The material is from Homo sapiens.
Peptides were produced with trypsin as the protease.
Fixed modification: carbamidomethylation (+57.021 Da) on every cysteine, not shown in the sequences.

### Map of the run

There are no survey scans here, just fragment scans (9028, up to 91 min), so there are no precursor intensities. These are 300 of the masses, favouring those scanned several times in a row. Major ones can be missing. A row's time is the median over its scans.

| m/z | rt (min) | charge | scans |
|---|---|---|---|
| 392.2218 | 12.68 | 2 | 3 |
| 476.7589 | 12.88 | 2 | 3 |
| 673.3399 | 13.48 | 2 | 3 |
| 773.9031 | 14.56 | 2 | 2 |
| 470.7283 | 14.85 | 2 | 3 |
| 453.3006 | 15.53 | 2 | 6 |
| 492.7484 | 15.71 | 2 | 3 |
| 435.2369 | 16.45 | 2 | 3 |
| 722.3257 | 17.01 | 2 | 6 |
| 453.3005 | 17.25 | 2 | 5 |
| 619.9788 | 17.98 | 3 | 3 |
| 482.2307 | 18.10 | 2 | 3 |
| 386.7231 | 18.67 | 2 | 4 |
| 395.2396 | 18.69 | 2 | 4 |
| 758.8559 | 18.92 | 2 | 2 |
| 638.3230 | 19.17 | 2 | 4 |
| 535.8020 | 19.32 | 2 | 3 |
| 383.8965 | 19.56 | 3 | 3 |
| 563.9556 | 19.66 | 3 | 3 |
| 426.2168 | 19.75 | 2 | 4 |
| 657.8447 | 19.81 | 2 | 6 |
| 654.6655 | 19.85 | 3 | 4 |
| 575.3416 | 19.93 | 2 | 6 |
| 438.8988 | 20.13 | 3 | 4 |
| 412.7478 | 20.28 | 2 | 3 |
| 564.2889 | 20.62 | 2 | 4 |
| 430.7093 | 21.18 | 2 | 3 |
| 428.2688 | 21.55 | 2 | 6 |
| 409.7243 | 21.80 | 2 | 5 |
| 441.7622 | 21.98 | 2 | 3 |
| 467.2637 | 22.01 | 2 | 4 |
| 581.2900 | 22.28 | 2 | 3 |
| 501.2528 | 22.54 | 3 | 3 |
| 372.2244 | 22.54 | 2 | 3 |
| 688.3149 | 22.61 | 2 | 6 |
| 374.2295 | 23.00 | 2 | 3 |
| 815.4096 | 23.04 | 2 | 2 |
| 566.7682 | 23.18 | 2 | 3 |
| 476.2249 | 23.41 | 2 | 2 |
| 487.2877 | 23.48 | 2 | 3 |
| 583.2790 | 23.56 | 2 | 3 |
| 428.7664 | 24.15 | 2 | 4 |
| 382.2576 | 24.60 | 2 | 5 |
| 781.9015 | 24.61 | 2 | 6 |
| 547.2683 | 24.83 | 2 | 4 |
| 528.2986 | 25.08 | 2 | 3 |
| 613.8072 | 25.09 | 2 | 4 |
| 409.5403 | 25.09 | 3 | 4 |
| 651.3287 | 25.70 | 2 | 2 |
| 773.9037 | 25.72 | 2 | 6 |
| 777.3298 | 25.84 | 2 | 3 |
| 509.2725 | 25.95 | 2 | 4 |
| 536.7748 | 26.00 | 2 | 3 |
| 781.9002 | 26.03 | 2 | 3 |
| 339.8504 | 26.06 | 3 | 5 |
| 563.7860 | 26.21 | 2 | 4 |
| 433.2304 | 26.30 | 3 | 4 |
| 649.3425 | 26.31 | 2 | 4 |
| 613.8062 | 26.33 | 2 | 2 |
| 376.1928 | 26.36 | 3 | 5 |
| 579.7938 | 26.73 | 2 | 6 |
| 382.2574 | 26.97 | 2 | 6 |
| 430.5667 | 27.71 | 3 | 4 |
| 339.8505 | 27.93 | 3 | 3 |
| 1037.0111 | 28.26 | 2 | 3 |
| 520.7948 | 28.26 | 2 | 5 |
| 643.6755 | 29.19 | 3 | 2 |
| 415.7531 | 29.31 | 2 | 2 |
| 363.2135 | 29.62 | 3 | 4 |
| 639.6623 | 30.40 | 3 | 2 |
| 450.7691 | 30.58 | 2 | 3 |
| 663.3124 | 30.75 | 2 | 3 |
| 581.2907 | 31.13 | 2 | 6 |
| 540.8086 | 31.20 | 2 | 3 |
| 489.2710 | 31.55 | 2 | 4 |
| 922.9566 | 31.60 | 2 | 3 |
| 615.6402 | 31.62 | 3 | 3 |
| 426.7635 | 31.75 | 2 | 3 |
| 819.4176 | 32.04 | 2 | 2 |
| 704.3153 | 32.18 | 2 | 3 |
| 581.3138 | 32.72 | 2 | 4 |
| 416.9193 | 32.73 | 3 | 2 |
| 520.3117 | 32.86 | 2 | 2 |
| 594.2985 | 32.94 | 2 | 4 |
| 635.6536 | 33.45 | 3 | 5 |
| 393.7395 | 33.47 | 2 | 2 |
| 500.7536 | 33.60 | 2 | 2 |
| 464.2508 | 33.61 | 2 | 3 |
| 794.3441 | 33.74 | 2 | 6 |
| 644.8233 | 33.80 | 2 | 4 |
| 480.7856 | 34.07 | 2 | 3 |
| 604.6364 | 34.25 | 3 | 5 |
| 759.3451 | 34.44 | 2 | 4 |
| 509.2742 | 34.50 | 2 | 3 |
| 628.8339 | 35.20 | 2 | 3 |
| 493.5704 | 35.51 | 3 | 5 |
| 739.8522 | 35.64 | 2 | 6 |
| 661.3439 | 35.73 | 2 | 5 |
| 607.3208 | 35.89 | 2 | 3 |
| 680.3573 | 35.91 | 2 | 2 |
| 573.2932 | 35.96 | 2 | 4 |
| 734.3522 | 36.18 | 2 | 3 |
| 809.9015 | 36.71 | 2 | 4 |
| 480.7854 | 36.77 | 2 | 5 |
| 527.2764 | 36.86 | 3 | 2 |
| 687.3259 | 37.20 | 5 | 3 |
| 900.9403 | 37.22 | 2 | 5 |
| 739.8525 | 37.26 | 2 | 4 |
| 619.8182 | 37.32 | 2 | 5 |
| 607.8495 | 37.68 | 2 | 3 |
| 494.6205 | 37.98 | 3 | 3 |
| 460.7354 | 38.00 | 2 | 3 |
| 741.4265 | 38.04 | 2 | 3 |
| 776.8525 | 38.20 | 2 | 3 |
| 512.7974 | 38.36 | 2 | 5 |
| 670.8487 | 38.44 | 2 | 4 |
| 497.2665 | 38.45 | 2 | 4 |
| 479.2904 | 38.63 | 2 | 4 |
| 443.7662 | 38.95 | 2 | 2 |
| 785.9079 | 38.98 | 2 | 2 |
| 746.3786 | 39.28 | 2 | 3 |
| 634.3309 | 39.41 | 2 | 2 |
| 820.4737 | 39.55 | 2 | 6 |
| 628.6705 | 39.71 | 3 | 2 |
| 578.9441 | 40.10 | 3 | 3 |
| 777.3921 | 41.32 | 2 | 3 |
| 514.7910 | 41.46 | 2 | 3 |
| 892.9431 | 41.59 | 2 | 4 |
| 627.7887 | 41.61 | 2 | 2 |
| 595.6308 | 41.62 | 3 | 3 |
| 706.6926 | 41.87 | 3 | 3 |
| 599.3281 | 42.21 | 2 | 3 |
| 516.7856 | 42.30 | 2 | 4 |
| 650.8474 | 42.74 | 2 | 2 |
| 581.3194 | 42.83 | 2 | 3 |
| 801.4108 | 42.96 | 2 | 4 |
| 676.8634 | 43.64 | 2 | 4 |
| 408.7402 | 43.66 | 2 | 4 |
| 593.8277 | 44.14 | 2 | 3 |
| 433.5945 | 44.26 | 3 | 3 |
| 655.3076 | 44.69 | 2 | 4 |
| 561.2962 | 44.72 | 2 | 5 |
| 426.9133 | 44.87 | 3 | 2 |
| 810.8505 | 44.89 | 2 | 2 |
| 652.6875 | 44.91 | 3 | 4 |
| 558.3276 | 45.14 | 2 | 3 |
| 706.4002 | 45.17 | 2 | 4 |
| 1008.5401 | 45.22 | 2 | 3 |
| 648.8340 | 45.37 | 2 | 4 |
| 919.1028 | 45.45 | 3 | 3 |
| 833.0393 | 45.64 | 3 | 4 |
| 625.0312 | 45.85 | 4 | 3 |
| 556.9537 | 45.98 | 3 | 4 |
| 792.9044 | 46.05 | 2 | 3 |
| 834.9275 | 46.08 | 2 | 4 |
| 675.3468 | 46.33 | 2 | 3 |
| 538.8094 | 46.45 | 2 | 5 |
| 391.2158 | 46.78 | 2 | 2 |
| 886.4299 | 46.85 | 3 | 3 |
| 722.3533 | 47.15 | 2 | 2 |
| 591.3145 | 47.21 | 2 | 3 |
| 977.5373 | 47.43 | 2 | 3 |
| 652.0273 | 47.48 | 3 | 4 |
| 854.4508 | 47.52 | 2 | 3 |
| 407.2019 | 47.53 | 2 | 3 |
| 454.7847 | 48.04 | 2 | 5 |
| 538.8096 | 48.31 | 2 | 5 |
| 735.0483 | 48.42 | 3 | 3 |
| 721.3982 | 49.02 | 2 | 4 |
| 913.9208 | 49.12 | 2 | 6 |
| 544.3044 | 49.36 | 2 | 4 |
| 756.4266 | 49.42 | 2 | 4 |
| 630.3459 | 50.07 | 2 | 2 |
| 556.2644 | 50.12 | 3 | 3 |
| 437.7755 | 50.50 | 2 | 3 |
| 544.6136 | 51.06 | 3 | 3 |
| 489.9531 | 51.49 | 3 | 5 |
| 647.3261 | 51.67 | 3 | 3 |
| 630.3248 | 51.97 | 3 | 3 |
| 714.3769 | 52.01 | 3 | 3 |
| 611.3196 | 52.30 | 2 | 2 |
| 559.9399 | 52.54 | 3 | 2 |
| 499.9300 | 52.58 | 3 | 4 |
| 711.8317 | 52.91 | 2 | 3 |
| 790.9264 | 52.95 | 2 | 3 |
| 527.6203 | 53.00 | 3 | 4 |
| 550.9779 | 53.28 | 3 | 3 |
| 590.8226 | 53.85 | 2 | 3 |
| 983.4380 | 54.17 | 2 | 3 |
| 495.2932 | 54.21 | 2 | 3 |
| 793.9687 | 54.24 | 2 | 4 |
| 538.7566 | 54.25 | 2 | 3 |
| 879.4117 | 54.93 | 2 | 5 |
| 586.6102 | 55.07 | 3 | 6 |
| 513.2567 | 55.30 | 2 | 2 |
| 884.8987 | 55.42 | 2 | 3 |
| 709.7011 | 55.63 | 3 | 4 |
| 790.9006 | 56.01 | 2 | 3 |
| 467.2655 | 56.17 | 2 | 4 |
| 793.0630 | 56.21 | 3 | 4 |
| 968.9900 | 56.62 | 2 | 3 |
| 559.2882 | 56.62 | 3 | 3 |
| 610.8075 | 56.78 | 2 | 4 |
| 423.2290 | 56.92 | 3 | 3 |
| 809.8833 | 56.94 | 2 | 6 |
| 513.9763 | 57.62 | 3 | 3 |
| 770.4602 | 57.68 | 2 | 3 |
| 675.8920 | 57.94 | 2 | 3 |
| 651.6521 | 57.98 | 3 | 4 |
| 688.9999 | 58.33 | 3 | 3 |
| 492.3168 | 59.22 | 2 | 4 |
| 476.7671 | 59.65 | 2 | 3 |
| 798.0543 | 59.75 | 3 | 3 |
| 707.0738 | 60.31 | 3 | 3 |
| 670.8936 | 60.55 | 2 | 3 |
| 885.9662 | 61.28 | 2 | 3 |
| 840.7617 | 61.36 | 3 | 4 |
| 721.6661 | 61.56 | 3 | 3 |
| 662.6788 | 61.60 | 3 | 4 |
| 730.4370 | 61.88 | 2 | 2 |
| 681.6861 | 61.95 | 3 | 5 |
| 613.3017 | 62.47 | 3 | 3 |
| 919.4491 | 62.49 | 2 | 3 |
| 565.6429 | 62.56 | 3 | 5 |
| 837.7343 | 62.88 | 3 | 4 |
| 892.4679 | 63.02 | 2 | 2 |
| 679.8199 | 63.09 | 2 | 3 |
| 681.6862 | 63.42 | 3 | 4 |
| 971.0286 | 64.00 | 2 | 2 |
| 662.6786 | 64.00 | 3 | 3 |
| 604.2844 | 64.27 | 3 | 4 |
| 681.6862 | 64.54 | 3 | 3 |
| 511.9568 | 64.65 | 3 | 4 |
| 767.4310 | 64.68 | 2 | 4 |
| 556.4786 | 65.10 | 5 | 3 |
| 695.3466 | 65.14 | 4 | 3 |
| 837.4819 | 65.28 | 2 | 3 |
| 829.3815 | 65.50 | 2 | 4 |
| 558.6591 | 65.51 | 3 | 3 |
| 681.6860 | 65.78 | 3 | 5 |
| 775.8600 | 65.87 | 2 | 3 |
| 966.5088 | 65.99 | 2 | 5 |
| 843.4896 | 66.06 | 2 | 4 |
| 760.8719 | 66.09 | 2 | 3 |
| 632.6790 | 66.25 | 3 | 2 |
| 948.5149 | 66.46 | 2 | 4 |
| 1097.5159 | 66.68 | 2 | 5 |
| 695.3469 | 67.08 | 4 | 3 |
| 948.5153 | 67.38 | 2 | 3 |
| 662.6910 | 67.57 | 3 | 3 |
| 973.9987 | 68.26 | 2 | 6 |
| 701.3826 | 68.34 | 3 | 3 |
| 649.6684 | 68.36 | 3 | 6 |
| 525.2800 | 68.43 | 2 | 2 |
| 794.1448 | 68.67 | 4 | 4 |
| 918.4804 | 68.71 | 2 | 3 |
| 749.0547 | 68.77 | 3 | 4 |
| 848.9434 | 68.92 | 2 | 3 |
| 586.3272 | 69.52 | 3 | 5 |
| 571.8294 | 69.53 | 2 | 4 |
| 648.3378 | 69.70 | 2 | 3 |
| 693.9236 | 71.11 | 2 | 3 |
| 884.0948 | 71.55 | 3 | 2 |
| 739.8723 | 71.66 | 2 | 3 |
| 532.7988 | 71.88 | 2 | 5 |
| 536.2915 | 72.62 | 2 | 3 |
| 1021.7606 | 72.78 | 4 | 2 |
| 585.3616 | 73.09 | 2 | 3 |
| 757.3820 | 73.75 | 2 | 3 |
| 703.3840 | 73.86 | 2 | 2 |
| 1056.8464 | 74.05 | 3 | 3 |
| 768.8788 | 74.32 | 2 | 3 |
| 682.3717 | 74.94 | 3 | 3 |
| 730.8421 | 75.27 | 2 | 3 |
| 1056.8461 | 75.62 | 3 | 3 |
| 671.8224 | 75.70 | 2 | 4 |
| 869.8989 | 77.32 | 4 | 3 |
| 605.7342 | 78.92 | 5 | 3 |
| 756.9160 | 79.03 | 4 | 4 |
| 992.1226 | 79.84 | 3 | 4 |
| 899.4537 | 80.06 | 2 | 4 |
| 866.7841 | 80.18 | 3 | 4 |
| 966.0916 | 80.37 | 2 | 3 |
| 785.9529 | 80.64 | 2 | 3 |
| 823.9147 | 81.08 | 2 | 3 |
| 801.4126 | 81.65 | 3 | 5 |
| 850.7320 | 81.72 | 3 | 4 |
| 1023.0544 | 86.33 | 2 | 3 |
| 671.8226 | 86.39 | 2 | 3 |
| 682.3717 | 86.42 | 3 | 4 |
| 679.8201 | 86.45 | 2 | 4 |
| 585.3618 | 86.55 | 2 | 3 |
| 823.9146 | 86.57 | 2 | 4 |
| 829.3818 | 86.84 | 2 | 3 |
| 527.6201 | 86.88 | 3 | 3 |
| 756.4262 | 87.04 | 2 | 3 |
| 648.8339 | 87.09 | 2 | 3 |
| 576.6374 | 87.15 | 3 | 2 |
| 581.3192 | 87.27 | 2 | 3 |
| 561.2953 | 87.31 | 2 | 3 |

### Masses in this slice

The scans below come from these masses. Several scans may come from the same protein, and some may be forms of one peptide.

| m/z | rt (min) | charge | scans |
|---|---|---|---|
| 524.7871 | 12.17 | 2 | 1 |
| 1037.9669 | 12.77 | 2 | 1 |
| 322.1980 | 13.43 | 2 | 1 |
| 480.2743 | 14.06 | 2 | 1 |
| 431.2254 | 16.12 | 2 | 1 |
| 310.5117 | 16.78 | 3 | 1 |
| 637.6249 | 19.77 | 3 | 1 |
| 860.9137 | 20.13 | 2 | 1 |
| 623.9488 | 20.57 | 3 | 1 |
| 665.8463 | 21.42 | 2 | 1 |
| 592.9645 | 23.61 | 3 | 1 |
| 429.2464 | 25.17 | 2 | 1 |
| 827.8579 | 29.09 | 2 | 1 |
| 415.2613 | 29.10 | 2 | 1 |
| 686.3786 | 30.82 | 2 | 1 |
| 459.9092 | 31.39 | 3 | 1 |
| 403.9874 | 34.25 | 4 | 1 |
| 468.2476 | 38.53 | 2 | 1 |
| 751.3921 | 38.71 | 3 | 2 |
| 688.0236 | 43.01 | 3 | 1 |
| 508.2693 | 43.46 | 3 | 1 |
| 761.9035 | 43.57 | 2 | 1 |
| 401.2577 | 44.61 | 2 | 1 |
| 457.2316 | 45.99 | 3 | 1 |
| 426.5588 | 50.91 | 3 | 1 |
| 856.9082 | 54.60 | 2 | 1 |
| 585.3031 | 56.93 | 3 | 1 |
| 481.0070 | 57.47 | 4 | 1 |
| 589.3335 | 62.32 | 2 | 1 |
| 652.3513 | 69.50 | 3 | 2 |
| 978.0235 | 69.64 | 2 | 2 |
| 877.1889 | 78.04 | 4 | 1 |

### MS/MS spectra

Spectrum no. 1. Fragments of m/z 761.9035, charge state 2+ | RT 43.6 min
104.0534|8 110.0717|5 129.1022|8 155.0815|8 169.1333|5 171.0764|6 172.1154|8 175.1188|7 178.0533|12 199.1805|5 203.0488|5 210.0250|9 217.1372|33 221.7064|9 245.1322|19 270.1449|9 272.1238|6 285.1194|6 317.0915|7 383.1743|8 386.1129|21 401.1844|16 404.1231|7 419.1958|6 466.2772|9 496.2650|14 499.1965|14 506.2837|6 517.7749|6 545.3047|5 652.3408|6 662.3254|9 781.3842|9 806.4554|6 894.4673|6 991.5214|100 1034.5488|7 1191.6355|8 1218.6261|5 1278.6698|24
Candidates:
* MISSLPIEADKYR	99%
Protein: Collagen alpha-6(VI) chain (COL6A6, A6NMZ7)
Marked peaks: 104.0534 imm(M), 175.1188 y1, 217.1372 a2, 245.1322 b2, 401.1844 b4-H2O, 419.1958 b4, 466.2772 y3, 496.2650 y8(2+), 652.3408 y5, 781.3842 y6, 894.4673 y7, 991.5214 y8, 1191.6355 y10, 1278.6698 y11

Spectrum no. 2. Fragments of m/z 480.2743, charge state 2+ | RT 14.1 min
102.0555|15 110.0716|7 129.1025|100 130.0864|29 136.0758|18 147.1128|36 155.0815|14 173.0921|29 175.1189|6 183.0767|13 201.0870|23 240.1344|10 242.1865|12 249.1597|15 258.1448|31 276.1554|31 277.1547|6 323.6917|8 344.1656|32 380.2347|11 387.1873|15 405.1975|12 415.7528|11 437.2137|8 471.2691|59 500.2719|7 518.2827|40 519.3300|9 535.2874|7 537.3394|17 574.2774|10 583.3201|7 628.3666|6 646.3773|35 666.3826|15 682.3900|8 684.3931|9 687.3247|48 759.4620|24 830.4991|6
Candidates:
* EALKLEEK	99%
Protein: Complement C3 (C3, P01024)
Marked peaks: 102.0555 a1, 129.1025 y1-H2O, 130.0864 y1-NH3, 147.1128 y1, 173.0921 a2, 183.0767 b2-H2O, 201.0870 b2, 242.1865 LK internal, 258.1448 y2-H2O, 276.1554 y2, 323.6917 y5(2+), 380.2347 y6(2+), 387.1873 y3-H2O, 405.1975 y3, 415.7528 y7(2+), 471.2691 parent-H2O(2+), 500.2719 y4-H2O, 518.2827 y4, 537.3394 b5-H2O, 628.3666 y5-H2O, 646.3773 y5, 666.3826 b6-H2O, 684.3931 b6, 759.4620 y6, 830.4991 y7

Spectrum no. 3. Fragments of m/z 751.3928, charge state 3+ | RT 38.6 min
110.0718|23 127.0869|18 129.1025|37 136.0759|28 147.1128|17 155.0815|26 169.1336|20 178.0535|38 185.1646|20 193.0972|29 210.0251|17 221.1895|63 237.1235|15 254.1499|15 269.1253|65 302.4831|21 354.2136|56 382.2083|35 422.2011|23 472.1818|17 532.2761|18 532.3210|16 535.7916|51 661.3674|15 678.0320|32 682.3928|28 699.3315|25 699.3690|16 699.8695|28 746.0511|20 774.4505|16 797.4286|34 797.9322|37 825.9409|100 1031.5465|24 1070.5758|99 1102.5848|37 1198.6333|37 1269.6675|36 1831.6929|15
Candidates:
* GYPGNIGPVGAAGAPGPHGPVGPAGK	90%
Protein: Collagen alpha-2(I) chain (COL1A2, P08123)
Marked peaks: 110.0718 imm(H), 127.0869 PG-CO internal, 129.1025 y1-H2O, 136.0759 imm(Y), 147.1128 y1, 155.0815 PG internal, 193.0972 a2, 254.1499 GPV internal, 269.1253 PGN internal, 354.2136 y4-H2O, 382.2083 PGNI internal, 472.1818 b5-NH3, 535.7916 y12(2+), 678.0320 y24(3+), 682.3928 y8, 699.3690 y17(2+), 797.4286 y19(2+), 797.9322 y19(2+) 13C, 825.9409 y20(2+), 1070.5758 y12, 1198.6333 y14, 1269.6675 y15

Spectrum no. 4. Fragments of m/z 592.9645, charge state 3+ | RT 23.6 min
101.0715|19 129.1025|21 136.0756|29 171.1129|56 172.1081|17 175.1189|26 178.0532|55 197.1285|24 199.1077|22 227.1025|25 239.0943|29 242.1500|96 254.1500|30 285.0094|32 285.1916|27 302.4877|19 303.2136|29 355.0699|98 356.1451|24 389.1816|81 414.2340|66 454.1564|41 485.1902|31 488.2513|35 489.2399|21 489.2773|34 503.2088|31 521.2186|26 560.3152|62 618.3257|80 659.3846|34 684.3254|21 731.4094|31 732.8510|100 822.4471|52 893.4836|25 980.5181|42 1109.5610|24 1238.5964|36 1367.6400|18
Candidates:
* LGAAPEEESAYVAGEKR	99%
Protein: NSFL1 cofactor p47 (NSFL1C, Q9UNZ2)
Marked peaks: 136.0756 imm(Y), 171.1129 b2, 175.1189 y1, 199.1077 PE-CO internal, 227.1025 PE internal, 242.1500 b3, 303.2136 y2, 356.1451 PEE internal, 485.1902 PEEE internal, 489.2773 y4, 560.3152 y5, 659.3846 y6, 684.3254 y12(2+), 732.8510 y13(2+), 822.4471 y7, 893.4836 y8, 980.5181 y9, 1109.5610 y10, 1238.5964 y11, 1367.6400 y12

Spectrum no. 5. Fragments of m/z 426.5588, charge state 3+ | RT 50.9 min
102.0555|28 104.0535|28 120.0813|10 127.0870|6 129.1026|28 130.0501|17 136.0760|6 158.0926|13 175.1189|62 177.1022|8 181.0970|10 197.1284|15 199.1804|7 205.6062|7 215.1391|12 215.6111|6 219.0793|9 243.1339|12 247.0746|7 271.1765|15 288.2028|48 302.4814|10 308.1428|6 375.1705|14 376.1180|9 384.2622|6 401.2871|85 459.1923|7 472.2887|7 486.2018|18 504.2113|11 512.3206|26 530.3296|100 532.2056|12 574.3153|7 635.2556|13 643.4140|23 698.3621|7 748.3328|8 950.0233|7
Candidates:
* MKDMELELLR	95%
Protein: Laminin subunit beta-3 (LAMB3, Q13751)
Marked peaks: 102.0555 imm(E), 104.0535 imm(M), 158.0926 y1-NH3, 175.1189 y1, 215.1391 EL-CO internal, 219.0793 DM-CO internal, 243.1339 EL internal, 247.0746 DM internal, 271.1765 y2-NH3, 288.2028 y2, 375.1705 b3, 376.1180 DME internal, 384.2622 y3-NH3, 401.2871 y3, 504.2113 KDME internal, 512.3206 y4-H2O, 530.3296 y4, 635.2556 b5, 643.4140 y5, 748.3328 b6

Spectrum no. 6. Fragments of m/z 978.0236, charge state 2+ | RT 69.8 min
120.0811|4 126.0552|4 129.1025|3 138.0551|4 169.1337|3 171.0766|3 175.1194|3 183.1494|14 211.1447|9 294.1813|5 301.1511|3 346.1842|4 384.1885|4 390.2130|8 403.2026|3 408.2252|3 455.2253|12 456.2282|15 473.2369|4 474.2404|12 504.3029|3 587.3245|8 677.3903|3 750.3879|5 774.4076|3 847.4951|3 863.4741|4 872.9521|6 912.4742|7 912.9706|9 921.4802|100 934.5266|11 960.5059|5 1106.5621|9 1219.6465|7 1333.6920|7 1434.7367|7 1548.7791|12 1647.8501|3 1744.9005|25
Candidates:
* IPPVNTNLENLYLQGNR	99%
Protein: Fibromodulin (FMOD, Q06828)
Marked peaks: 175.1194 y1, 183.1494 a2, 211.1447 b2, 294.1813 PPV internal, 346.1842 y3, 408.2252 PPVN internal, 474.2404 y4, 587.3245 y5, 750.3879 y6, 863.4741 y7, 872.9521 y15(2+), 912.4742 y16-H2O(2+), 912.9706 y16-NH3(2+), 921.4802 y16(2+), 1106.5621 y9, 1219.6465 y10, 1333.6920 y11, 1434.7367 y12, 1548.7791 y13, 1647.8501 y14, 1744.9005 y15

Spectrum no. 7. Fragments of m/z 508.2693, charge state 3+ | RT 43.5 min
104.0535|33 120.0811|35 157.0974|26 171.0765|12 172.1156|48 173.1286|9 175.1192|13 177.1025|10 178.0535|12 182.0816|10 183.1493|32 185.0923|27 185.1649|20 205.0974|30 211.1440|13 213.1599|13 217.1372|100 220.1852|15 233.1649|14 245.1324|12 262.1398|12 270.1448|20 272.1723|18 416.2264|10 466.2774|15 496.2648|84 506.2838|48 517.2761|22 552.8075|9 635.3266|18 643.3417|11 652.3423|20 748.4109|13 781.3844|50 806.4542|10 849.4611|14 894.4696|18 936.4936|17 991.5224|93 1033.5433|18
The same neutral mass as scan 1, at another charge and at about the same time. The peaks in common include scan 1's b2, y1, y3, y5, y6, y7, y8 and y8(2+).
Candidates:
* MISSLPIEADKYR	99%
Protein: Collagen alpha-6(VI) chain (COL6A6, A6NMZ7)
Marked peaks: 104.0535 imm(M), 175.1192 y1, 183.1493 LP-CO internal, 211.1440 LP internal, 217.1372 a2, 245.1324 b2, 466.2774 y3, 496.2648 y8(2+), 552.8075 y9(2+), 652.3423 y5, 781.3844 y6, 894.4696 y7, 991.5224 y8

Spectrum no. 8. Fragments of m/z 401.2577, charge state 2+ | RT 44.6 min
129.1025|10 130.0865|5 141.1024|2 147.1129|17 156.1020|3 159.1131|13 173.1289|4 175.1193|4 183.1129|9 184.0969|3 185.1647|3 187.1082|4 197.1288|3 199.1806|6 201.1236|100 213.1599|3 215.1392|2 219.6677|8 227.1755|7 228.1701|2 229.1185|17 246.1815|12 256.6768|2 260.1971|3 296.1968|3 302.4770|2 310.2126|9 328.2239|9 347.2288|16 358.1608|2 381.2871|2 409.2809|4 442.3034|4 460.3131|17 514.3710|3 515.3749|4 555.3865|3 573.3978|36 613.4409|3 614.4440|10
Candidates:
* DLLLTVK	90%
Protein: Isoform C of Fibulin-1 (FBLN1, P23142-4) (or a close relative)
Marked peaks: 129.1025 y1-H2O, 130.0865 y1-NH3, 147.1129 y1, 197.1288 LT-H2O internal, 199.1806 LL-CO internal, 201.1236 a2, 215.1392 LT internal, 227.1755 LL internal, 228.1701 y2-H2O, 229.1185 b2, 246.1815 y2, 310.2126 LLT-H2O internal, 328.2239 LLT internal, 347.2288 y3, 442.3034 y4-H2O, 460.3131 y4, 555.3865 y5-H2O, 573.3978 y5

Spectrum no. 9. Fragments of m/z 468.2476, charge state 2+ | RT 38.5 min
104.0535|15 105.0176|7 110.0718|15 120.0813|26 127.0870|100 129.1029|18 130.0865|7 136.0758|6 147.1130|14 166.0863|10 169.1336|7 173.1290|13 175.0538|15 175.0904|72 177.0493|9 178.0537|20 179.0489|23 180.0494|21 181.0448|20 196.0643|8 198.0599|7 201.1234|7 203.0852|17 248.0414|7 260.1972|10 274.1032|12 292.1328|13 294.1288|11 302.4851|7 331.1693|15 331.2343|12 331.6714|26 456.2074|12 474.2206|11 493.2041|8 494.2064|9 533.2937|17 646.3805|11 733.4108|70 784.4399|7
Candidates:
* AMSLSDALK	99%
Protein: Perilipin-1 (PLIN1, O60240)
Marked peaks: 104.0535 imm(M), 129.1029 y1-H2O, 130.0865 y1-NH3, 147.1130 y1, 175.0904 a2, 203.0852 b2, 260.1972 y2, 274.1032 SDA internal, 331.2343 y3, 533.2937 y5, 646.3805 y6, 733.4108 y7

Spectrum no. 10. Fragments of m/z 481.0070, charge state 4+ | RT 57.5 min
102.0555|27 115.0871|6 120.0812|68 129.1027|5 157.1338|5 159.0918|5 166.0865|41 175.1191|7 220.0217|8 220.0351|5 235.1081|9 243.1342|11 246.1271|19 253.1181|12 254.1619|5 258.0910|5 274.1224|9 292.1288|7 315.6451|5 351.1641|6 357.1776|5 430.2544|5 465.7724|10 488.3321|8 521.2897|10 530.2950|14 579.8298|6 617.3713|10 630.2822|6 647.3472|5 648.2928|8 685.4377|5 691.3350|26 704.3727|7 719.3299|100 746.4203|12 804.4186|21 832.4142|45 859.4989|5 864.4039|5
Candidates:
* LQDFASTVEALEEGKKR	99%
Protein: Myosin-11 (MYH11, P35749)
Marked peaks: 102.0555 imm(E), 120.0812 imm(F), 175.1191 y1, 357.1776 b3, 430.2544 y7(2+), 465.7724 y8(2+), 488.3321 y4, 521.2897 y9-H2O(2+), 530.2950 y9(2+), 579.8298 y10(2+), 617.3713 y5, 746.4203 y6, 859.4989 y7

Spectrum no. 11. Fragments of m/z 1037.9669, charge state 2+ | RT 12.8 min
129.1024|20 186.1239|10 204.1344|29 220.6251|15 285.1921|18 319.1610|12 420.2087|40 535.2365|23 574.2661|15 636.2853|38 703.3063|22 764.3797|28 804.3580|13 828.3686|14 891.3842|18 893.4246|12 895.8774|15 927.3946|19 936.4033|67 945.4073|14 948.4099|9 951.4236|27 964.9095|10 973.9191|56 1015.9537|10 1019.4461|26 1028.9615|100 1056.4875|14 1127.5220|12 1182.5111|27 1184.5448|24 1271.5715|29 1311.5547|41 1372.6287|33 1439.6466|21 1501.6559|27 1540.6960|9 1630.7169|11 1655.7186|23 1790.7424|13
Candidates:
* KGVCEETSGAYEKTDTDGK	99%
Protein: Protein AMBP (AMBP, P02760)
Marked peaks: 129.1024 y1-H2O, 186.1239 b2, 204.1344 y2, 285.1921 b3, 319.1610 y3, 420.2087 y4, 535.2365 y5, 574.2661 b5, 636.2853 y6, 703.3063 b6, 764.3797 y7, 804.3580 b7, 828.3686 b15(2+), 891.3842 b8, 893.4246 y8, 895.8774 y16(2+), 927.3946 b17-H2O(2+), 936.4033 b17(2+), 945.4073 y17(2+), 948.4099 b9, 964.9095 b18(2+), 973.9191 y18(2+), 1019.4461 b10, 1028.9615 parent-H2O(2+), 1056.4875 y9, 1127.5220 y10, 1182.5111 b11, 1184.5448 y11, 1271.5715 y12, 1311.5547 b12, 1372.6287 y13, 1439.6466 b13, 1501.6559 y14, 1540.6960 b14, 1630.7169 y15, 1655.7186 b15, 1790.7424 y16

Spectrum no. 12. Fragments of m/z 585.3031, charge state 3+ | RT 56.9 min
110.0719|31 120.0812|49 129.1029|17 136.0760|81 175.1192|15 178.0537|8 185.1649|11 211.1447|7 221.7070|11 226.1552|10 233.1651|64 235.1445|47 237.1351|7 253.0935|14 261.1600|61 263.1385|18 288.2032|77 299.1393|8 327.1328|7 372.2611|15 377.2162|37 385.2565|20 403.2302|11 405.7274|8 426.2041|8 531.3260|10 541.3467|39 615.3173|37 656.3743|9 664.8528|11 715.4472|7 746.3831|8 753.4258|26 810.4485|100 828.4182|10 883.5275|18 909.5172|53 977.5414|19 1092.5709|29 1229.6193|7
Candidates:
* VYYVHDFDALKDIR	99%
Protein: Collagen alpha-6(VI) chain (COL6A6, A6NMZ7)
Marked peaks: 110.0719 imm(H), 120.0812 imm(F), 136.0760 imm(Y), 175.1192 y1, 235.1445 a2, 237.1351 VH internal, 253.0935 HD internal, 263.1385 b2, 288.2032 y2, 299.1393 YY-CO internal, 327.1328 YY internal, 403.2302 y3, 426.2041 b3, 531.3260 y4, 615.3173 y10(2+), 664.8528 y11(2+), 715.4472 y6, 746.3831 y12(2+), 977.5414 y8, 1092.5709 y9, 1229.6193 y10

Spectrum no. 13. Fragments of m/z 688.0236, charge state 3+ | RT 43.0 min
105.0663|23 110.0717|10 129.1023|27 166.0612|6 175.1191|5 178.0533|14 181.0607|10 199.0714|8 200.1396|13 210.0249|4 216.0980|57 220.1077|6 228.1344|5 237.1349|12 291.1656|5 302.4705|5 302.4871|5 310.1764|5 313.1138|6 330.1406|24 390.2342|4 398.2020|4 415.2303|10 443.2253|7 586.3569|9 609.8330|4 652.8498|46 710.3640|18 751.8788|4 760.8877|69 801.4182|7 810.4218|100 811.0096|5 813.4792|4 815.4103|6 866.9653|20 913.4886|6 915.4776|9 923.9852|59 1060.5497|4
Candidates:
* SQNIVTDSSSLSAEAIRQR	90%
Protein: Spectrin beta chain, non-erythrocytic 1 (SPTBN1, Q01082)
Marked peaks: 175.1191 y1, 199.0714 b2-NH3, 200.1396 NI-CO internal, 216.0980 b2, 228.1344 NI internal, 313.1138 b3-NH3, 330.1406 b3, 415.2303 a4, 443.2253 b4, 652.8498 y12(2+), 710.3640 y13(2+), 751.8788 y14-H2O(2+), 760.8877 y14(2+), 801.4182 y15-H2O(2+), 810.4218 y15(2+), 866.9653 y16(2+), 913.4886 y8-NH3, 915.4776 y17-NH3(2+), 923.9852 y17(2+)

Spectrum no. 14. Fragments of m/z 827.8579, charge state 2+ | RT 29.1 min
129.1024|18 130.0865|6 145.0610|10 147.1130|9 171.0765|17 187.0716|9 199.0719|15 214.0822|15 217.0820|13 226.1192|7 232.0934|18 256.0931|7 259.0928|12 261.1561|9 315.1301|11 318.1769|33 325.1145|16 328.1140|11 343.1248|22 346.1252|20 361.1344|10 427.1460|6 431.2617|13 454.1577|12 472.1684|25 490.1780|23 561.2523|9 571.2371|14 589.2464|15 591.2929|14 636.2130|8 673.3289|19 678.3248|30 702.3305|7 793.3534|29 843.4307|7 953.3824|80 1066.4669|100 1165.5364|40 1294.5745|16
Candidates:
* SGSEEVLCDSCIGNK	99%
Protein: Tripartite motif-containing protein 29 (TRIM29, Q14134)
Marked peaks: 129.1024 y1-H2O, 130.0865 y1-NH3, 145.0610 b2, 147.1130 y1, 199.0719 SE-H2O internal, 214.0822 b3-H2O, 217.0820 SE internal, 232.0934 b3, 259.0928 EE internal, 261.1561 y2, 318.1769 y3, 328.1140 SEE-H2O internal, 343.1248 b4-H2O, 346.1252 SEE internal, 361.1344 b4, 431.2617 y4, 472.1684 b5-H2O, 490.1780 b5, 561.2523 a6, 571.2371 b6-H2O, 589.2464 b6, 591.2929 y5, 678.3248 y6, 702.3305 b7, 793.3534 y7, 953.3824 y8, 1066.4669 y9, 1165.5364 y10, 1294.5745 y11

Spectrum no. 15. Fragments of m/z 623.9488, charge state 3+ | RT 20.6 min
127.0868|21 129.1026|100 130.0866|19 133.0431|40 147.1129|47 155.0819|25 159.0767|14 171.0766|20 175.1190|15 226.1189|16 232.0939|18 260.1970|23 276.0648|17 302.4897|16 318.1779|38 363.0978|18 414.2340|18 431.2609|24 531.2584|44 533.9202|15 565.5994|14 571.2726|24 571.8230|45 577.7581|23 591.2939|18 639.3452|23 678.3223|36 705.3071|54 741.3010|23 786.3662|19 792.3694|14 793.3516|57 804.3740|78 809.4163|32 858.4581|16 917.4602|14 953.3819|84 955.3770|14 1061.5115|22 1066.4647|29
Relative to scan 14, the neutral mass is about 215.12 Da heavier. Shared peaks include that scan's y1, y3, y4, y5, y6, y7, y8 and y9. Moved by the same mass: scan 14's b5 to 705.3071 (b7 here), b6 to 804.3740 (b8 here), b7 to 917.4602 (b9 here).
Candidates:
* SKSGSEEVLCDSCIGNK	99%
Protein: Tripartite motif-containing protein 29 (TRIM29, Q14134)
Marked peaks: 129.1026 y1-H2O, 130.0866 y1-NH3, 133.0431 imm(C(cam)), 147.1129 y1, 232.0939 SGS internal, 276.0648 CD internal, 318.1779 y3, 363.0978 CDS internal, 414.2340 y4-NH3, 431.2609 y4, 591.2939 y5, 678.3223 y6, 705.3071 b7, 786.3662 b8-H2O, 793.3516 y7, 804.3740 b8, 917.4602 b9, 953.3819 y8, 1066.4647 y9

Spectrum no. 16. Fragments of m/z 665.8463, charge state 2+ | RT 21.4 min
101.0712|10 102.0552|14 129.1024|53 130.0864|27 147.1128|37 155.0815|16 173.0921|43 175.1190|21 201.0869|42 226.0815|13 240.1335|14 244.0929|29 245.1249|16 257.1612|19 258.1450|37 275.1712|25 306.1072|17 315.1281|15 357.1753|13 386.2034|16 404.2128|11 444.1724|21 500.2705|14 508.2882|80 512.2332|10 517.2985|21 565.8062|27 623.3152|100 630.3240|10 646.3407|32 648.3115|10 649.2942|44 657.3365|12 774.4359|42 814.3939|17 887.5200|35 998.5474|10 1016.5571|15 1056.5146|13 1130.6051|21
Candidates:
* AENELKELEQK	99%
Protein: Myosin-11 (MYH11, P35749)
Marked peaks: 101.0712 imm(Q), 102.0552 imm(E), 129.1024 y1-H2O, 130.0864 y1-NH3, 147.1128 y1, 173.0921 a2, 201.0869 b2, 226.0815 EN-H2O internal, 244.0929 EN internal, 257.1612 y2-H2O, 258.1450 y2-NH3, 275.1712 y2, 315.1281 b3, 357.1753 NEL internal, 386.2034 y3-H2O, 404.2128 y3, 444.1724 b4, 500.2705 y4-NH3, 517.2985 y4, 565.8062 y9(2+), 630.3240 y10(2+), 646.3407 y5, 657.3365 parent-NH3(2+), 774.4359 y6, 814.3939 b7, 887.5200 y7, 998.5474 y8-H2O, 1016.5571 y8, 1056.5146 b9, 1130.6051 y9

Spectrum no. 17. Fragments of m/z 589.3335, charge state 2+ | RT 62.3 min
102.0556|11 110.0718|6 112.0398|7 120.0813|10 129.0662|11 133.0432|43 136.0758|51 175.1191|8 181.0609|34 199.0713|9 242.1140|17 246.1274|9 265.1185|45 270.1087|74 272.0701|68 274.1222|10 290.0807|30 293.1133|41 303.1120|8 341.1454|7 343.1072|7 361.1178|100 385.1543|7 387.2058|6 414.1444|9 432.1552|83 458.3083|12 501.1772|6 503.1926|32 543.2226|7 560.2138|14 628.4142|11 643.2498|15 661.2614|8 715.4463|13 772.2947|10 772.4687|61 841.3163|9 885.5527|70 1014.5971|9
Candidates:
* YELGSGLAVLR	99%
Protein: Basement membrane-specific heparan sulfate proteoglycan core protein (HSPG2, P98160)
Marked peaks: 102.0556 imm(E), 136.0758 imm(Y), 175.1191 y1, 265.1185 a2, 293.1133 b2, 458.3083 y4, 628.4142 y6, 715.4463 y7, 772.4687 y8, 885.5527 y9, 1014.5971 y10

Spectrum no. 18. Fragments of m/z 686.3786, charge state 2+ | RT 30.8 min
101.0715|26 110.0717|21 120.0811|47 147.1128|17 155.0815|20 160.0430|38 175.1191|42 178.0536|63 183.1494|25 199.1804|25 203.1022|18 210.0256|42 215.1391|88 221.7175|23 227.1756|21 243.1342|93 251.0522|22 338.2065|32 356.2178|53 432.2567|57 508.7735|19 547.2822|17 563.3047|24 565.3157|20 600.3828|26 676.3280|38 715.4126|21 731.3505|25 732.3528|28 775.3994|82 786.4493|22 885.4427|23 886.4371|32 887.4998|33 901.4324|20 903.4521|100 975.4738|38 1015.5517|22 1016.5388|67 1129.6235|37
Candidates:
* EILLQVEDERK	99%
Protein: Myosin-11 (MYH11, P35749)
Marked peaks: 101.0715 imm(Q), 147.1128 y1, 199.1804 IL-CO internal, 215.1391 a2, 227.1756 IL internal, 243.1342 b2, 338.2065 b3-H2O, 356.2178 b3, 432.2567 y3, 508.7735 y8(2+), 547.2822 y4, 565.3157 y9(2+), 676.3280 y5, 775.3994 y6, 885.4427 y7-H2O, 903.4521 y7, 1016.5388 y8, 1129.6235 y9
Likely co-fragmented peptide: TEQQTADQLLAR, charge 2, m/z 687.36; its peaks: 175.1191 y1, 600.3828 y5, 715.4126 y6, 786.4493 y7, 887.4998 y8, 1015.5517 y9

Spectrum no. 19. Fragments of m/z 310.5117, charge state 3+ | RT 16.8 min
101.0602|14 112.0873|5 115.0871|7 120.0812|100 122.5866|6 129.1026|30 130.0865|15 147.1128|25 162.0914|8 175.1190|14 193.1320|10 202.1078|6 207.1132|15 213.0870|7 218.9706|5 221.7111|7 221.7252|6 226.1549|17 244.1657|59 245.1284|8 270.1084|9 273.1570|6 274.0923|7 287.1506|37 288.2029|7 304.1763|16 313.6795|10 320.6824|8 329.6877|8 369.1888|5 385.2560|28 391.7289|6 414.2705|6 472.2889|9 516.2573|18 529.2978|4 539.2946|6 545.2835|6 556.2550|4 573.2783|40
Candidates:
* FRPDGLPK	99%
Protein: Serum amyloid A-4 protein (SAA4, P35542)
Marked peaks: 112.0873 imm(R-NH3), 120.0812 imm(F), 122.5866 y2(2+), 129.1026 y1-H2O, 130.0865 y1-NH3, 147.1128 y1, 213.0870 PD internal, 226.1549 y2-H2O, 244.1657 y2, 270.1084 PDG internal, 287.1506 b2-NH3, 304.1763 b2, 313.6795 y6(2+), 369.1888 RPD internal, 391.7289 y7(2+), 414.2705 y4, 516.2573 b4, 529.2978 y5, 545.2835 a5, 556.2550 b5-NH3, 573.2783 b5

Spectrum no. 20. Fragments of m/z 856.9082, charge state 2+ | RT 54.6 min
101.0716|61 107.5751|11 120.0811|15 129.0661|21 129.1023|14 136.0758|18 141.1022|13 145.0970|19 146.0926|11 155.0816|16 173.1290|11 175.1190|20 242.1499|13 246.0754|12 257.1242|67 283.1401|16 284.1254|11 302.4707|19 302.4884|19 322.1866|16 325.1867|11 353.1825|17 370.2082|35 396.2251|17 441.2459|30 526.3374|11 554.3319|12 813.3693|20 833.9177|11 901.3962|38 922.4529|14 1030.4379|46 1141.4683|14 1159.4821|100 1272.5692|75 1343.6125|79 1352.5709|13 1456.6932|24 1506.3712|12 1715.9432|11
Candidates:
* GAQLAIEECQYQFR	99%
Protein: Protein Wnt-4 (WNT4, P56705)
Marked peaks: 101.0716 a2, 120.0811 imm(F), 129.0661 b2, 136.0758 imm(Y), 175.1190 y1, 242.1499 QL internal, 257.1242 b3, 322.1866 y2, 353.1825 b4-NH3, 370.2082 b4, 441.2459 b5, 526.3374 a6, 554.3319 b6, 901.3962 y6, 1030.4379 y7, 1141.4683 y8-H2O, 1159.4821 y8, 1272.5692 y9, 1343.6125 y10, 1456.6932 y11

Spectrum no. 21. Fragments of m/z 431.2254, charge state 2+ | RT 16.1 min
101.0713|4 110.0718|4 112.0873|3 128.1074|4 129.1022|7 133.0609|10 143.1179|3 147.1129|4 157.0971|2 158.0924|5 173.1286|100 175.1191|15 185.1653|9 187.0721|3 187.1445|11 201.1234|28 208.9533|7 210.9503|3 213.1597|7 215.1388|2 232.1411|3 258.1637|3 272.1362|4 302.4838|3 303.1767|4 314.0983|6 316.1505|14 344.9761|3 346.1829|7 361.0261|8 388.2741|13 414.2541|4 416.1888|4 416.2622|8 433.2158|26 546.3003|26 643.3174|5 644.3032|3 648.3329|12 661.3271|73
Candidates:
* SLDLSGNR	99%
Protein: Podocan (PODN, Q7Z5L7)
Marked peaks: 112.0873 imm(R-NH3), 158.0924 y1-NH3, 173.1286 a2, 175.1191 y1, 201.1234 b2, 272.1362 y2-NH3, 316.1505 b3, 346.1829 y3, 416.1888 y4-NH3, 433.2158 y4, 546.3003 y5, 643.3174 y6-H2O, 644.3032 y6-NH3, 661.3271 y6

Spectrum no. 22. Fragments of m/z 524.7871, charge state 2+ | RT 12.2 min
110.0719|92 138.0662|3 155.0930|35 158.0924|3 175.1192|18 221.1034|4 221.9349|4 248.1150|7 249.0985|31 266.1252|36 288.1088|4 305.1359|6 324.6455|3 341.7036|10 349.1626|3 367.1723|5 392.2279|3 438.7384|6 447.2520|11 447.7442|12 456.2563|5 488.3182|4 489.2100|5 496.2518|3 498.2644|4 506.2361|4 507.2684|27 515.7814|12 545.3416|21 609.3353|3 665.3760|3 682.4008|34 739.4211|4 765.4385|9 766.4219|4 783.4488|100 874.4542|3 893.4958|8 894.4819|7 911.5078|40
Candidates:
* HQTHGSLLR	99%
Protein: Basement membrane-specific heparan sulfate proteoglycan core protein (HSPG2, P98160)
Marked peaks: 110.0719 imm(H), 158.0924 y1-NH3, 175.1192 y1, 248.1150 b2-H2O, 249.0985 b2-NH3, 266.1252 b2, 324.6455 b6(2+), 341.7036 y6(2+), 349.1626 b3-H2O, 367.1723 b3, 392.2279 y7(2+), 447.2520 y8-H2O(2+), 447.7442 y8-NH3(2+), 456.2563 y8(2+), 488.3182 y4, 515.7814 parent-H2O(2+), 545.3416 y5, 665.3760 y6-NH3, 682.4008 y6, 765.4385 y7-H2O, 766.4219 y7-NH3, 783.4488 y7, 874.4542 b8, 893.4958 y8-H2O, 894.4819 y8-NH3, 911.5078 y8

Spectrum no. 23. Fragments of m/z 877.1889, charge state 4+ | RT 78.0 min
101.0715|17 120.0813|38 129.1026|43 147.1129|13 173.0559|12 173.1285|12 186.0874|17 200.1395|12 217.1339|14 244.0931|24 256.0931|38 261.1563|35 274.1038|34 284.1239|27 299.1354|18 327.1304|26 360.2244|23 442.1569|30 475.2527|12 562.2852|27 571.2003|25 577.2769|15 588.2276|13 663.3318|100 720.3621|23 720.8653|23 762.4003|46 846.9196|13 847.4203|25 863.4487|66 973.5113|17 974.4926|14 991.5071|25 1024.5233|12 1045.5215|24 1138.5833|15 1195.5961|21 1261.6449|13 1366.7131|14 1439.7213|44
Candidates:
* GDTANEIGQVLHFENVKDVPFGFQTVTSDVNK	90%
Protein: Serpin B5 (SERPINB5, P36952)
Marked peaks: 101.0715 imm(Q), 120.0813 imm(F), 129.1026 y1-H2O, 147.1129 y1, 173.0559 b2, 186.0874 AN internal, 244.0931 NE internal, 256.0931 b3-H2O, 261.1563 y2, 274.1038 b3, 327.1304 b4-H2O, 360.2244 y3, 442.1569 b5-NH3, 475.2527 y4, 562.2852 y5, 571.2003 b6-NH3, 577.2769 PFGFQ internal, 588.2276 b6, 663.3318 y6, 720.3621 y13(2+), 720.8653 y13(2+) 13C, 762.4003 y7, 863.4487 y8, 973.5113 y26(3+), 991.5071 y9, 1138.5833 y10, 1195.5961 y11, 1439.7213 y13

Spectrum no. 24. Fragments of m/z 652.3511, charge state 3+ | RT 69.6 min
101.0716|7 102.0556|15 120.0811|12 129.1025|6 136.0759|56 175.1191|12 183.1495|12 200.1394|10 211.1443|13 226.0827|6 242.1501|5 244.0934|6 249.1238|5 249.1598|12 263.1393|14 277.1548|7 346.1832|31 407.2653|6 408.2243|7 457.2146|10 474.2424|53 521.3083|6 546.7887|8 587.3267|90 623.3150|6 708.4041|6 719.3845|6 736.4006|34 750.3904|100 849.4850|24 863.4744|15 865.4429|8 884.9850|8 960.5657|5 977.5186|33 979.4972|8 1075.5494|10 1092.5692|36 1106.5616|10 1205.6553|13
The same neutral mass as scan 6, at another charge and at about the same time. Shared peaks include that scan's b2, y1, y3, y4, y5, y6, y7 and y9.
Candidates:
* IPPVNTNLENLYLQGNR	98%
Protein: Fibromodulin (FMOD, Q06828)
Marked peaks: 101.0716 imm(Q), 102.0556 imm(E), 136.0759 imm(Y), 175.1191 y1, 183.1495 a2, 211.1443 b2, 226.0827 EN-H2O internal, 242.1501 LQ internal, 244.0934 EN internal, 249.1598 LY-CO internal, 277.1548 LY internal, 346.1832 y3, 407.2653 b4, 408.2243 PPVN internal, 457.2146 y4-NH3, 474.2424 y4, 521.3083 b5, 587.3267 y5, 623.3150 PPVNTN internal, 708.4041 a7, 736.4006 b7, 750.3904 y6, 849.4850 b8, 863.4744 y7, 977.5186 y8, 1075.5494 b10-NH3, 1092.5692 b10, 1106.5616 y9, 1205.6553 b11

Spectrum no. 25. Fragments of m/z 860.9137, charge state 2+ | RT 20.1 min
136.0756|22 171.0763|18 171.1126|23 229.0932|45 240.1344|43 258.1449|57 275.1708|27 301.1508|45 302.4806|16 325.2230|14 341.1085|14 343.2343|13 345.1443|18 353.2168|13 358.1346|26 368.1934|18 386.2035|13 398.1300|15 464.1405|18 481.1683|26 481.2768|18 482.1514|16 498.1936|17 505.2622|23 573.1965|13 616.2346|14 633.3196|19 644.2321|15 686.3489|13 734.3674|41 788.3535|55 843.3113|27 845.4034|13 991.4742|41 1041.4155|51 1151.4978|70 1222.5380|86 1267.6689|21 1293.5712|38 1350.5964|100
Candidates:
* LGSLGAACEQTQTEGAK	99%
Protein: Complement component C8 alpha chain (C8A, P07357)
Marked peaks: 171.1126 b2, 240.1344 b3-H2O, 258.1449 b3, 275.1708 y3, 353.2168 b4-H2O, 386.2035 y4-H2O, 481.2768 b6-H2O, 505.2622 y5, 633.3196 y6, 734.3674 y7, 845.4034 y8-NH3, 991.4742 y9, 1151.4978 y10, 1222.5380 y11, 1293.5712 y12, 1350.5964 y13

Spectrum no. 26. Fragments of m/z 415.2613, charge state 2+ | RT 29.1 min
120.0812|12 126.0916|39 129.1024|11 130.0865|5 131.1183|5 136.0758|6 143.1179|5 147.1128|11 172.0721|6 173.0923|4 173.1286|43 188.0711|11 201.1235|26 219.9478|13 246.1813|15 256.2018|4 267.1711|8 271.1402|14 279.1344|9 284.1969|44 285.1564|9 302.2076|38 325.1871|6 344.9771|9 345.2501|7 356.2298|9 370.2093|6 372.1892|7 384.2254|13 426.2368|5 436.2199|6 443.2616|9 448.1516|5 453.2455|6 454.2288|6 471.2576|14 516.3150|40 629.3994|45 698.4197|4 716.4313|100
Candidates:
* ISIGNVVK	99%
Protein: Talin-1 (TLN1, Q9Y490)
Marked peaks: 129.1024 y1-H2O, 130.0865 y1-NH3, 147.1128 y1, 172.0721 GN internal, 173.1286 a2, 201.1235 b2, 246.1813 y2, 271.1402 GNV internal, 285.1564 IGN internal, 345.2501 y3, 370.2093 GNVV internal, 372.1892 SIGN internal, 384.2254 IGNV internal, 516.3150 y5, 629.3994 y6, 698.4197 y7-H2O, 716.4313 y7

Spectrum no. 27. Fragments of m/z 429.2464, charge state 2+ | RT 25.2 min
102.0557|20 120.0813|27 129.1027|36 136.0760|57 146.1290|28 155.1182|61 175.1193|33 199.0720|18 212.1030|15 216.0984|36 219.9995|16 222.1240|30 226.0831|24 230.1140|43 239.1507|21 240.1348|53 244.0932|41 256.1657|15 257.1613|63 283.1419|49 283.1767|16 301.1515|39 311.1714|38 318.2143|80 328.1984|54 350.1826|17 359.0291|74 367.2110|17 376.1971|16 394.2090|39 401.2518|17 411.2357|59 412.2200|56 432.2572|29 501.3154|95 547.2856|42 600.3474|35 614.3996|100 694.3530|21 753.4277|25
Candidates:
* NELAALAR	90%
Protein: Podocan (PODN, Q7Z5L7)
Marked peaks: 102.0557 imm(E), 175.1193 y1, 216.0984 a2, 226.0831 b2-H2O, 244.0932 b2, 256.1657 LAA internal, 501.3154 y5, 614.3996 y6

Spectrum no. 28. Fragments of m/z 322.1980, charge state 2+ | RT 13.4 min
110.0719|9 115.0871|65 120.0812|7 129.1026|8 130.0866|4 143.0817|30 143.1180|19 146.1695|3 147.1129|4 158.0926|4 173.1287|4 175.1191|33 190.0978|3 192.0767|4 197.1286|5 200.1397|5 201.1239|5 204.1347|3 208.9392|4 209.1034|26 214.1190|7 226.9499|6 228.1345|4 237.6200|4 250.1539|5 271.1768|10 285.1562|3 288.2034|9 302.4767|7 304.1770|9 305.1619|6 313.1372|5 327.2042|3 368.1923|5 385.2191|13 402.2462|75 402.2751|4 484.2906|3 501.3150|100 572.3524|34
Candidates:
* AAAAALR	99%
Protein: Nuclear pore complex protein Nup214 (NUP214, P35658) (or a close relative)
Marked peaks: 115.0871 a2, 143.0817 b2, 158.0926 y1-NH3, 175.1191 y1, 214.1190 b3, 271.1768 y2-NH3, 285.1562 b4, 288.2034 y2, 327.2042 AAAL internal, 484.2906 y5-NH3, 501.3150 y5, 572.3524 y6

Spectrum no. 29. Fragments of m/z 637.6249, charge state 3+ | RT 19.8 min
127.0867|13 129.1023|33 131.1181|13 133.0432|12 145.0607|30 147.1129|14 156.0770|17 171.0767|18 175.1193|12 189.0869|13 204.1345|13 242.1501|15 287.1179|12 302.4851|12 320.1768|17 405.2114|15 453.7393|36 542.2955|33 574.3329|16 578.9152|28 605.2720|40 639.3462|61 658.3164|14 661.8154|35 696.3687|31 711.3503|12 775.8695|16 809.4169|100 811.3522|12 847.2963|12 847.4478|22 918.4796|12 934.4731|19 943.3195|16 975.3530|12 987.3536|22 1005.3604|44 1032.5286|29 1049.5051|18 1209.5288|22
Against scan 14, this peptide measures about 256.15 Da heavier. Shared peaks include that scan's b2 and y1. Moved by the same mass: scan 14's y3 to 574.3329 (y5 here), y5 to 847.4478 (y7 here), y6 to 934.4731 (y8 here), y7 to 1049.5051 (y9 here), y8 to 1209.5288 (y10 here).
Candidates:
* SGSEEVLCDSCIGNKQK	99%
Protein: Tripartite motif-containing protein 29 (TRIM29, Q14134)
Marked peaks: 129.1023 y1-H2O, 133.0432 imm(C(cam)), 145.0607 b2, 147.1129 y1, 574.3329 y5, 605.2720 y10(2+), 661.8154 y11(2+), 711.3503 y12(2+), 775.8695 y13(2+), 847.4478 y7, 934.4731 y8, 1049.5051 y9, 1209.5288 y10

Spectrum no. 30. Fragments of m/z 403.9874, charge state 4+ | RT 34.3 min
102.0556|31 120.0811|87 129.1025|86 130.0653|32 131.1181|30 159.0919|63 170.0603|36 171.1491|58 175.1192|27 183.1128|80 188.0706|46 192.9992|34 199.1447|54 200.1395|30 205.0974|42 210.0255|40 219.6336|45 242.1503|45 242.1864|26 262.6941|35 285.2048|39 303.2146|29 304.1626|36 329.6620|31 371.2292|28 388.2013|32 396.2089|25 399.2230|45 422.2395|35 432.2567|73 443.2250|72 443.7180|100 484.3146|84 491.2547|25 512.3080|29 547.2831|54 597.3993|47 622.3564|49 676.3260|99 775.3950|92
Relative to scan 18, this peptide measures about 241.18 Da heavier. Shared peaks include that scan's y3, y4, y5 and y6. Shifted by that mass: scan 18's b2 to 484.3146 (b4 here), b3 to 597.3993 (b5 here).
Candidates:
* LKEILLQVEDERK	99%
Protein: Myosin-11 (MYH11, P35749)
Marked peaks: 102.0556 imm(E), 129.1025 y1-H2O, 242.1864 b2, 285.2048 y2-H2O, 303.2146 y2, 329.6620 y5-H2O(2+), 371.2292 b3, 388.2013 y6(2+), 432.2567 y3, 443.2250 y7-H2O(2+), 443.7180 y7-NH3(2+), 484.3146 b4, 547.2831 y4, 597.3993 b5, 676.3260 y5, 775.3950 y6

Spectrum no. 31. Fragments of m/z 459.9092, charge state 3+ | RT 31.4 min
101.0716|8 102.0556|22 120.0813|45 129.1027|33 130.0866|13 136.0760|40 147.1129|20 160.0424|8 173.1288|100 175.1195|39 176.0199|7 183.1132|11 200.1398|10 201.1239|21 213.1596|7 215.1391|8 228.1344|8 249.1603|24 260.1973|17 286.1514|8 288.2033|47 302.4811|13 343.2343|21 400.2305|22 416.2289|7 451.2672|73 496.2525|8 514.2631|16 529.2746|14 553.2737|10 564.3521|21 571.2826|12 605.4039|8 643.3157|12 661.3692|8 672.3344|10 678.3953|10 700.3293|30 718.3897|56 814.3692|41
Candidates:
* ERLDGENIYIR	99%
Protein: Protein 4.1 (EPB41, P11171)
Marked peaks: 102.0556 a1, 136.0760 imm(Y), 175.1195 y1, 200.1398 NI-CO internal, 228.1344 NI internal, 286.1514 b2, 288.2033 y2, 451.2672 y3, 496.2525 b4-H2O, 514.2631 b4, 553.2737 b5-H2O, 564.3521 y4, 571.2826 b5, 661.3692 y5-NH3, 672.3344 a6, 678.3953 y5, 700.3293 b6, 814.3692 b7

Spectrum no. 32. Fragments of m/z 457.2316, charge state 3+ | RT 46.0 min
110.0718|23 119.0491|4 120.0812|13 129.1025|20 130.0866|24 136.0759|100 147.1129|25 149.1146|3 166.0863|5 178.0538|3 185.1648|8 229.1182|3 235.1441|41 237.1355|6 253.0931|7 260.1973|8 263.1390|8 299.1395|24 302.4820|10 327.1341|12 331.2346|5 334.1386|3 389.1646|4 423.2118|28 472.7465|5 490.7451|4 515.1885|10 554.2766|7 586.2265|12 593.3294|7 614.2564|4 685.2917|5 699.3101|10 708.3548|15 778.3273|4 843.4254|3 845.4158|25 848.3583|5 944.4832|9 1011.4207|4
Against scan 12, this peptide measures about 384.21 Da lighter. Shared peaks include scan 12's b2. Shifted by that mass: scan 12's y4 to 147.1129 (y1 here), y6 to 331.2346 (y3 here), y8 to 593.3294 (y5 here), y9 to 708.3548 (y6 here), y10 to 845.4158 (y7 here).
Candidates:
* VYYVHDFDALK	99%
Protein: Collagen alpha-6(VI) chain (COL6A6, A6NMZ7)
Marked peaks: 110.0718 imm(H), 120.0812 imm(F), 129.1025 y1-H2O, 130.0866 y1-NH3, 136.0759 imm(Y), 147.1129 y1, 235.1441 a2, 237.1355 VH internal, 253.0931 HD internal, 260.1973 y2, 263.1390 b2, 299.1395 YY-CO internal, 327.1341 YY internal, 331.2346 y3, 334.1386 FDA internal, 423.2118 y7(2+), 472.7465 y8(2+), 515.1885 HDFD internal, 554.2766 y9(2+), 593.3294 y5, 708.3548 y6, 845.4158 y7, 944.4832 y8

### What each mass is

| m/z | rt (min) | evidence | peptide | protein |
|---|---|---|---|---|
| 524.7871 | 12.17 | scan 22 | HQTHGSLLR | HSPG2 |
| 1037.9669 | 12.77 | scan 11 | KGVCEETSGAYEKTDTDGK | AMBP |
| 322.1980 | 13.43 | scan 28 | AAAAALR | NUP214 (or a close relative) |
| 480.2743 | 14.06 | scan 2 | EALKLEEK | C3 |
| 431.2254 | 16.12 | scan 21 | SLDLSGNR | PODN |
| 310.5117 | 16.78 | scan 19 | FRPDGLPK | SAA4 |
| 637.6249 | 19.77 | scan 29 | SGSEEVLCDSCIGNKQK | TRIM29 |
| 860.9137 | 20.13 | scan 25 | LGSLGAACEQTQTEGAK | C8A |
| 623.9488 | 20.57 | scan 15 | SKSGSEEVLCDSCIGNK | TRIM29 |
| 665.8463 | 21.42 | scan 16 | AENELKELEQK | MYH11 |
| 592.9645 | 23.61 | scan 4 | LGAAPEEESAYVAGEKR | NSFL1C |
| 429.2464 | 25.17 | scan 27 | NELAALAR | PODN |
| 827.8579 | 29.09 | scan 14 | SGSEEVLCDSCIGNK | TRIM29 |
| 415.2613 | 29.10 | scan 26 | ISIGNVVK | TLN1 |
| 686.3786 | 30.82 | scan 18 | EILLQVEDERK | MYH11 |
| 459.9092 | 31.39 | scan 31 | ERLDGENIYIR | EPB41 |
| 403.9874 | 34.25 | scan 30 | LKEILLQVEDERK | MYH11 |
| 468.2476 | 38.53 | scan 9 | AMSLSDALK | PLIN1 |
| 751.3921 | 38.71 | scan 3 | GYPGNIGPVGAAGAPGPHGPVGPAGK | COL1A2 |
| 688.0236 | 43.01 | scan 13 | SQNIVTDSSSLSAEAIRQR | SPTBN1 |
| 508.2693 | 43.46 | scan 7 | MISSLPIEADKYR | COL6A6 |
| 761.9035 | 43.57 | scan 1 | MISSLPIEADKYR | COL6A6 |
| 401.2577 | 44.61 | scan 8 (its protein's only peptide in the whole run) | DLLLTVK | FBLN1 (or a close relative) (rests on one peptide) |
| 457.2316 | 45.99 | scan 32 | VYYVHDFDALK | COL6A6 |
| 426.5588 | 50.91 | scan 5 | MKDMELELLR | LAMB3 |
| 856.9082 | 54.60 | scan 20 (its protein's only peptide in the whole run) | GAQLAIEECQYQFR | WNT4 (rests on one peptide) |
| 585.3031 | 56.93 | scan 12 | VYYVHDFDALKDIR | COL6A6 |
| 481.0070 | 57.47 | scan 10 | LQDFASTVEALEEGKKR | MYH11 |
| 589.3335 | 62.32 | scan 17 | YELGSGLAVLR | HSPG2 |
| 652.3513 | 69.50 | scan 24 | IPPVNTNLENLYLQGNR | FMOD |
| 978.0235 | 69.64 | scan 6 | IPPVNTNLENLYLQGNR | FMOD |
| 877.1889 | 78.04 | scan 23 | GDTANEIGQVLHFENVKDVPFGFQTVTSDVNK | SERPINB5 |

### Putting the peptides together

- Scans 1, 7, 12 and 32: 3 peptides of Collagen alpha-6(VI) chain (COL6A6, A6NMZ7). These scans cover residues 53-65 and 590-603 of its 2263 residues.
- Scans 10, 16, 18 and 30: 4 peptides of Myosin-11 (MYH11, P35749). These scans cover residues 871-881, 1380-1396 and 1851-1863 of its 1972 residues.
- Scans 14, 15 and 29: 3 peptides of Tripartite motif-containing protein 29 (TRIM29, Q14134). These scans cover residues 164-182 of its 588 residues.
- Scans 17 and 22: 2 peptides of Basement membrane-specific heparan sulfate proteoglycan core protein (HSPG2, P98160). These scans cover residues 2196-2204 and 3993-4003 of its 4391 residues.
- Scans 21 and 27: 2 peptides of Podocan (PODN, Q7Z5L7). These scans cover residues 434-441 and 461-468 of its 613 residues.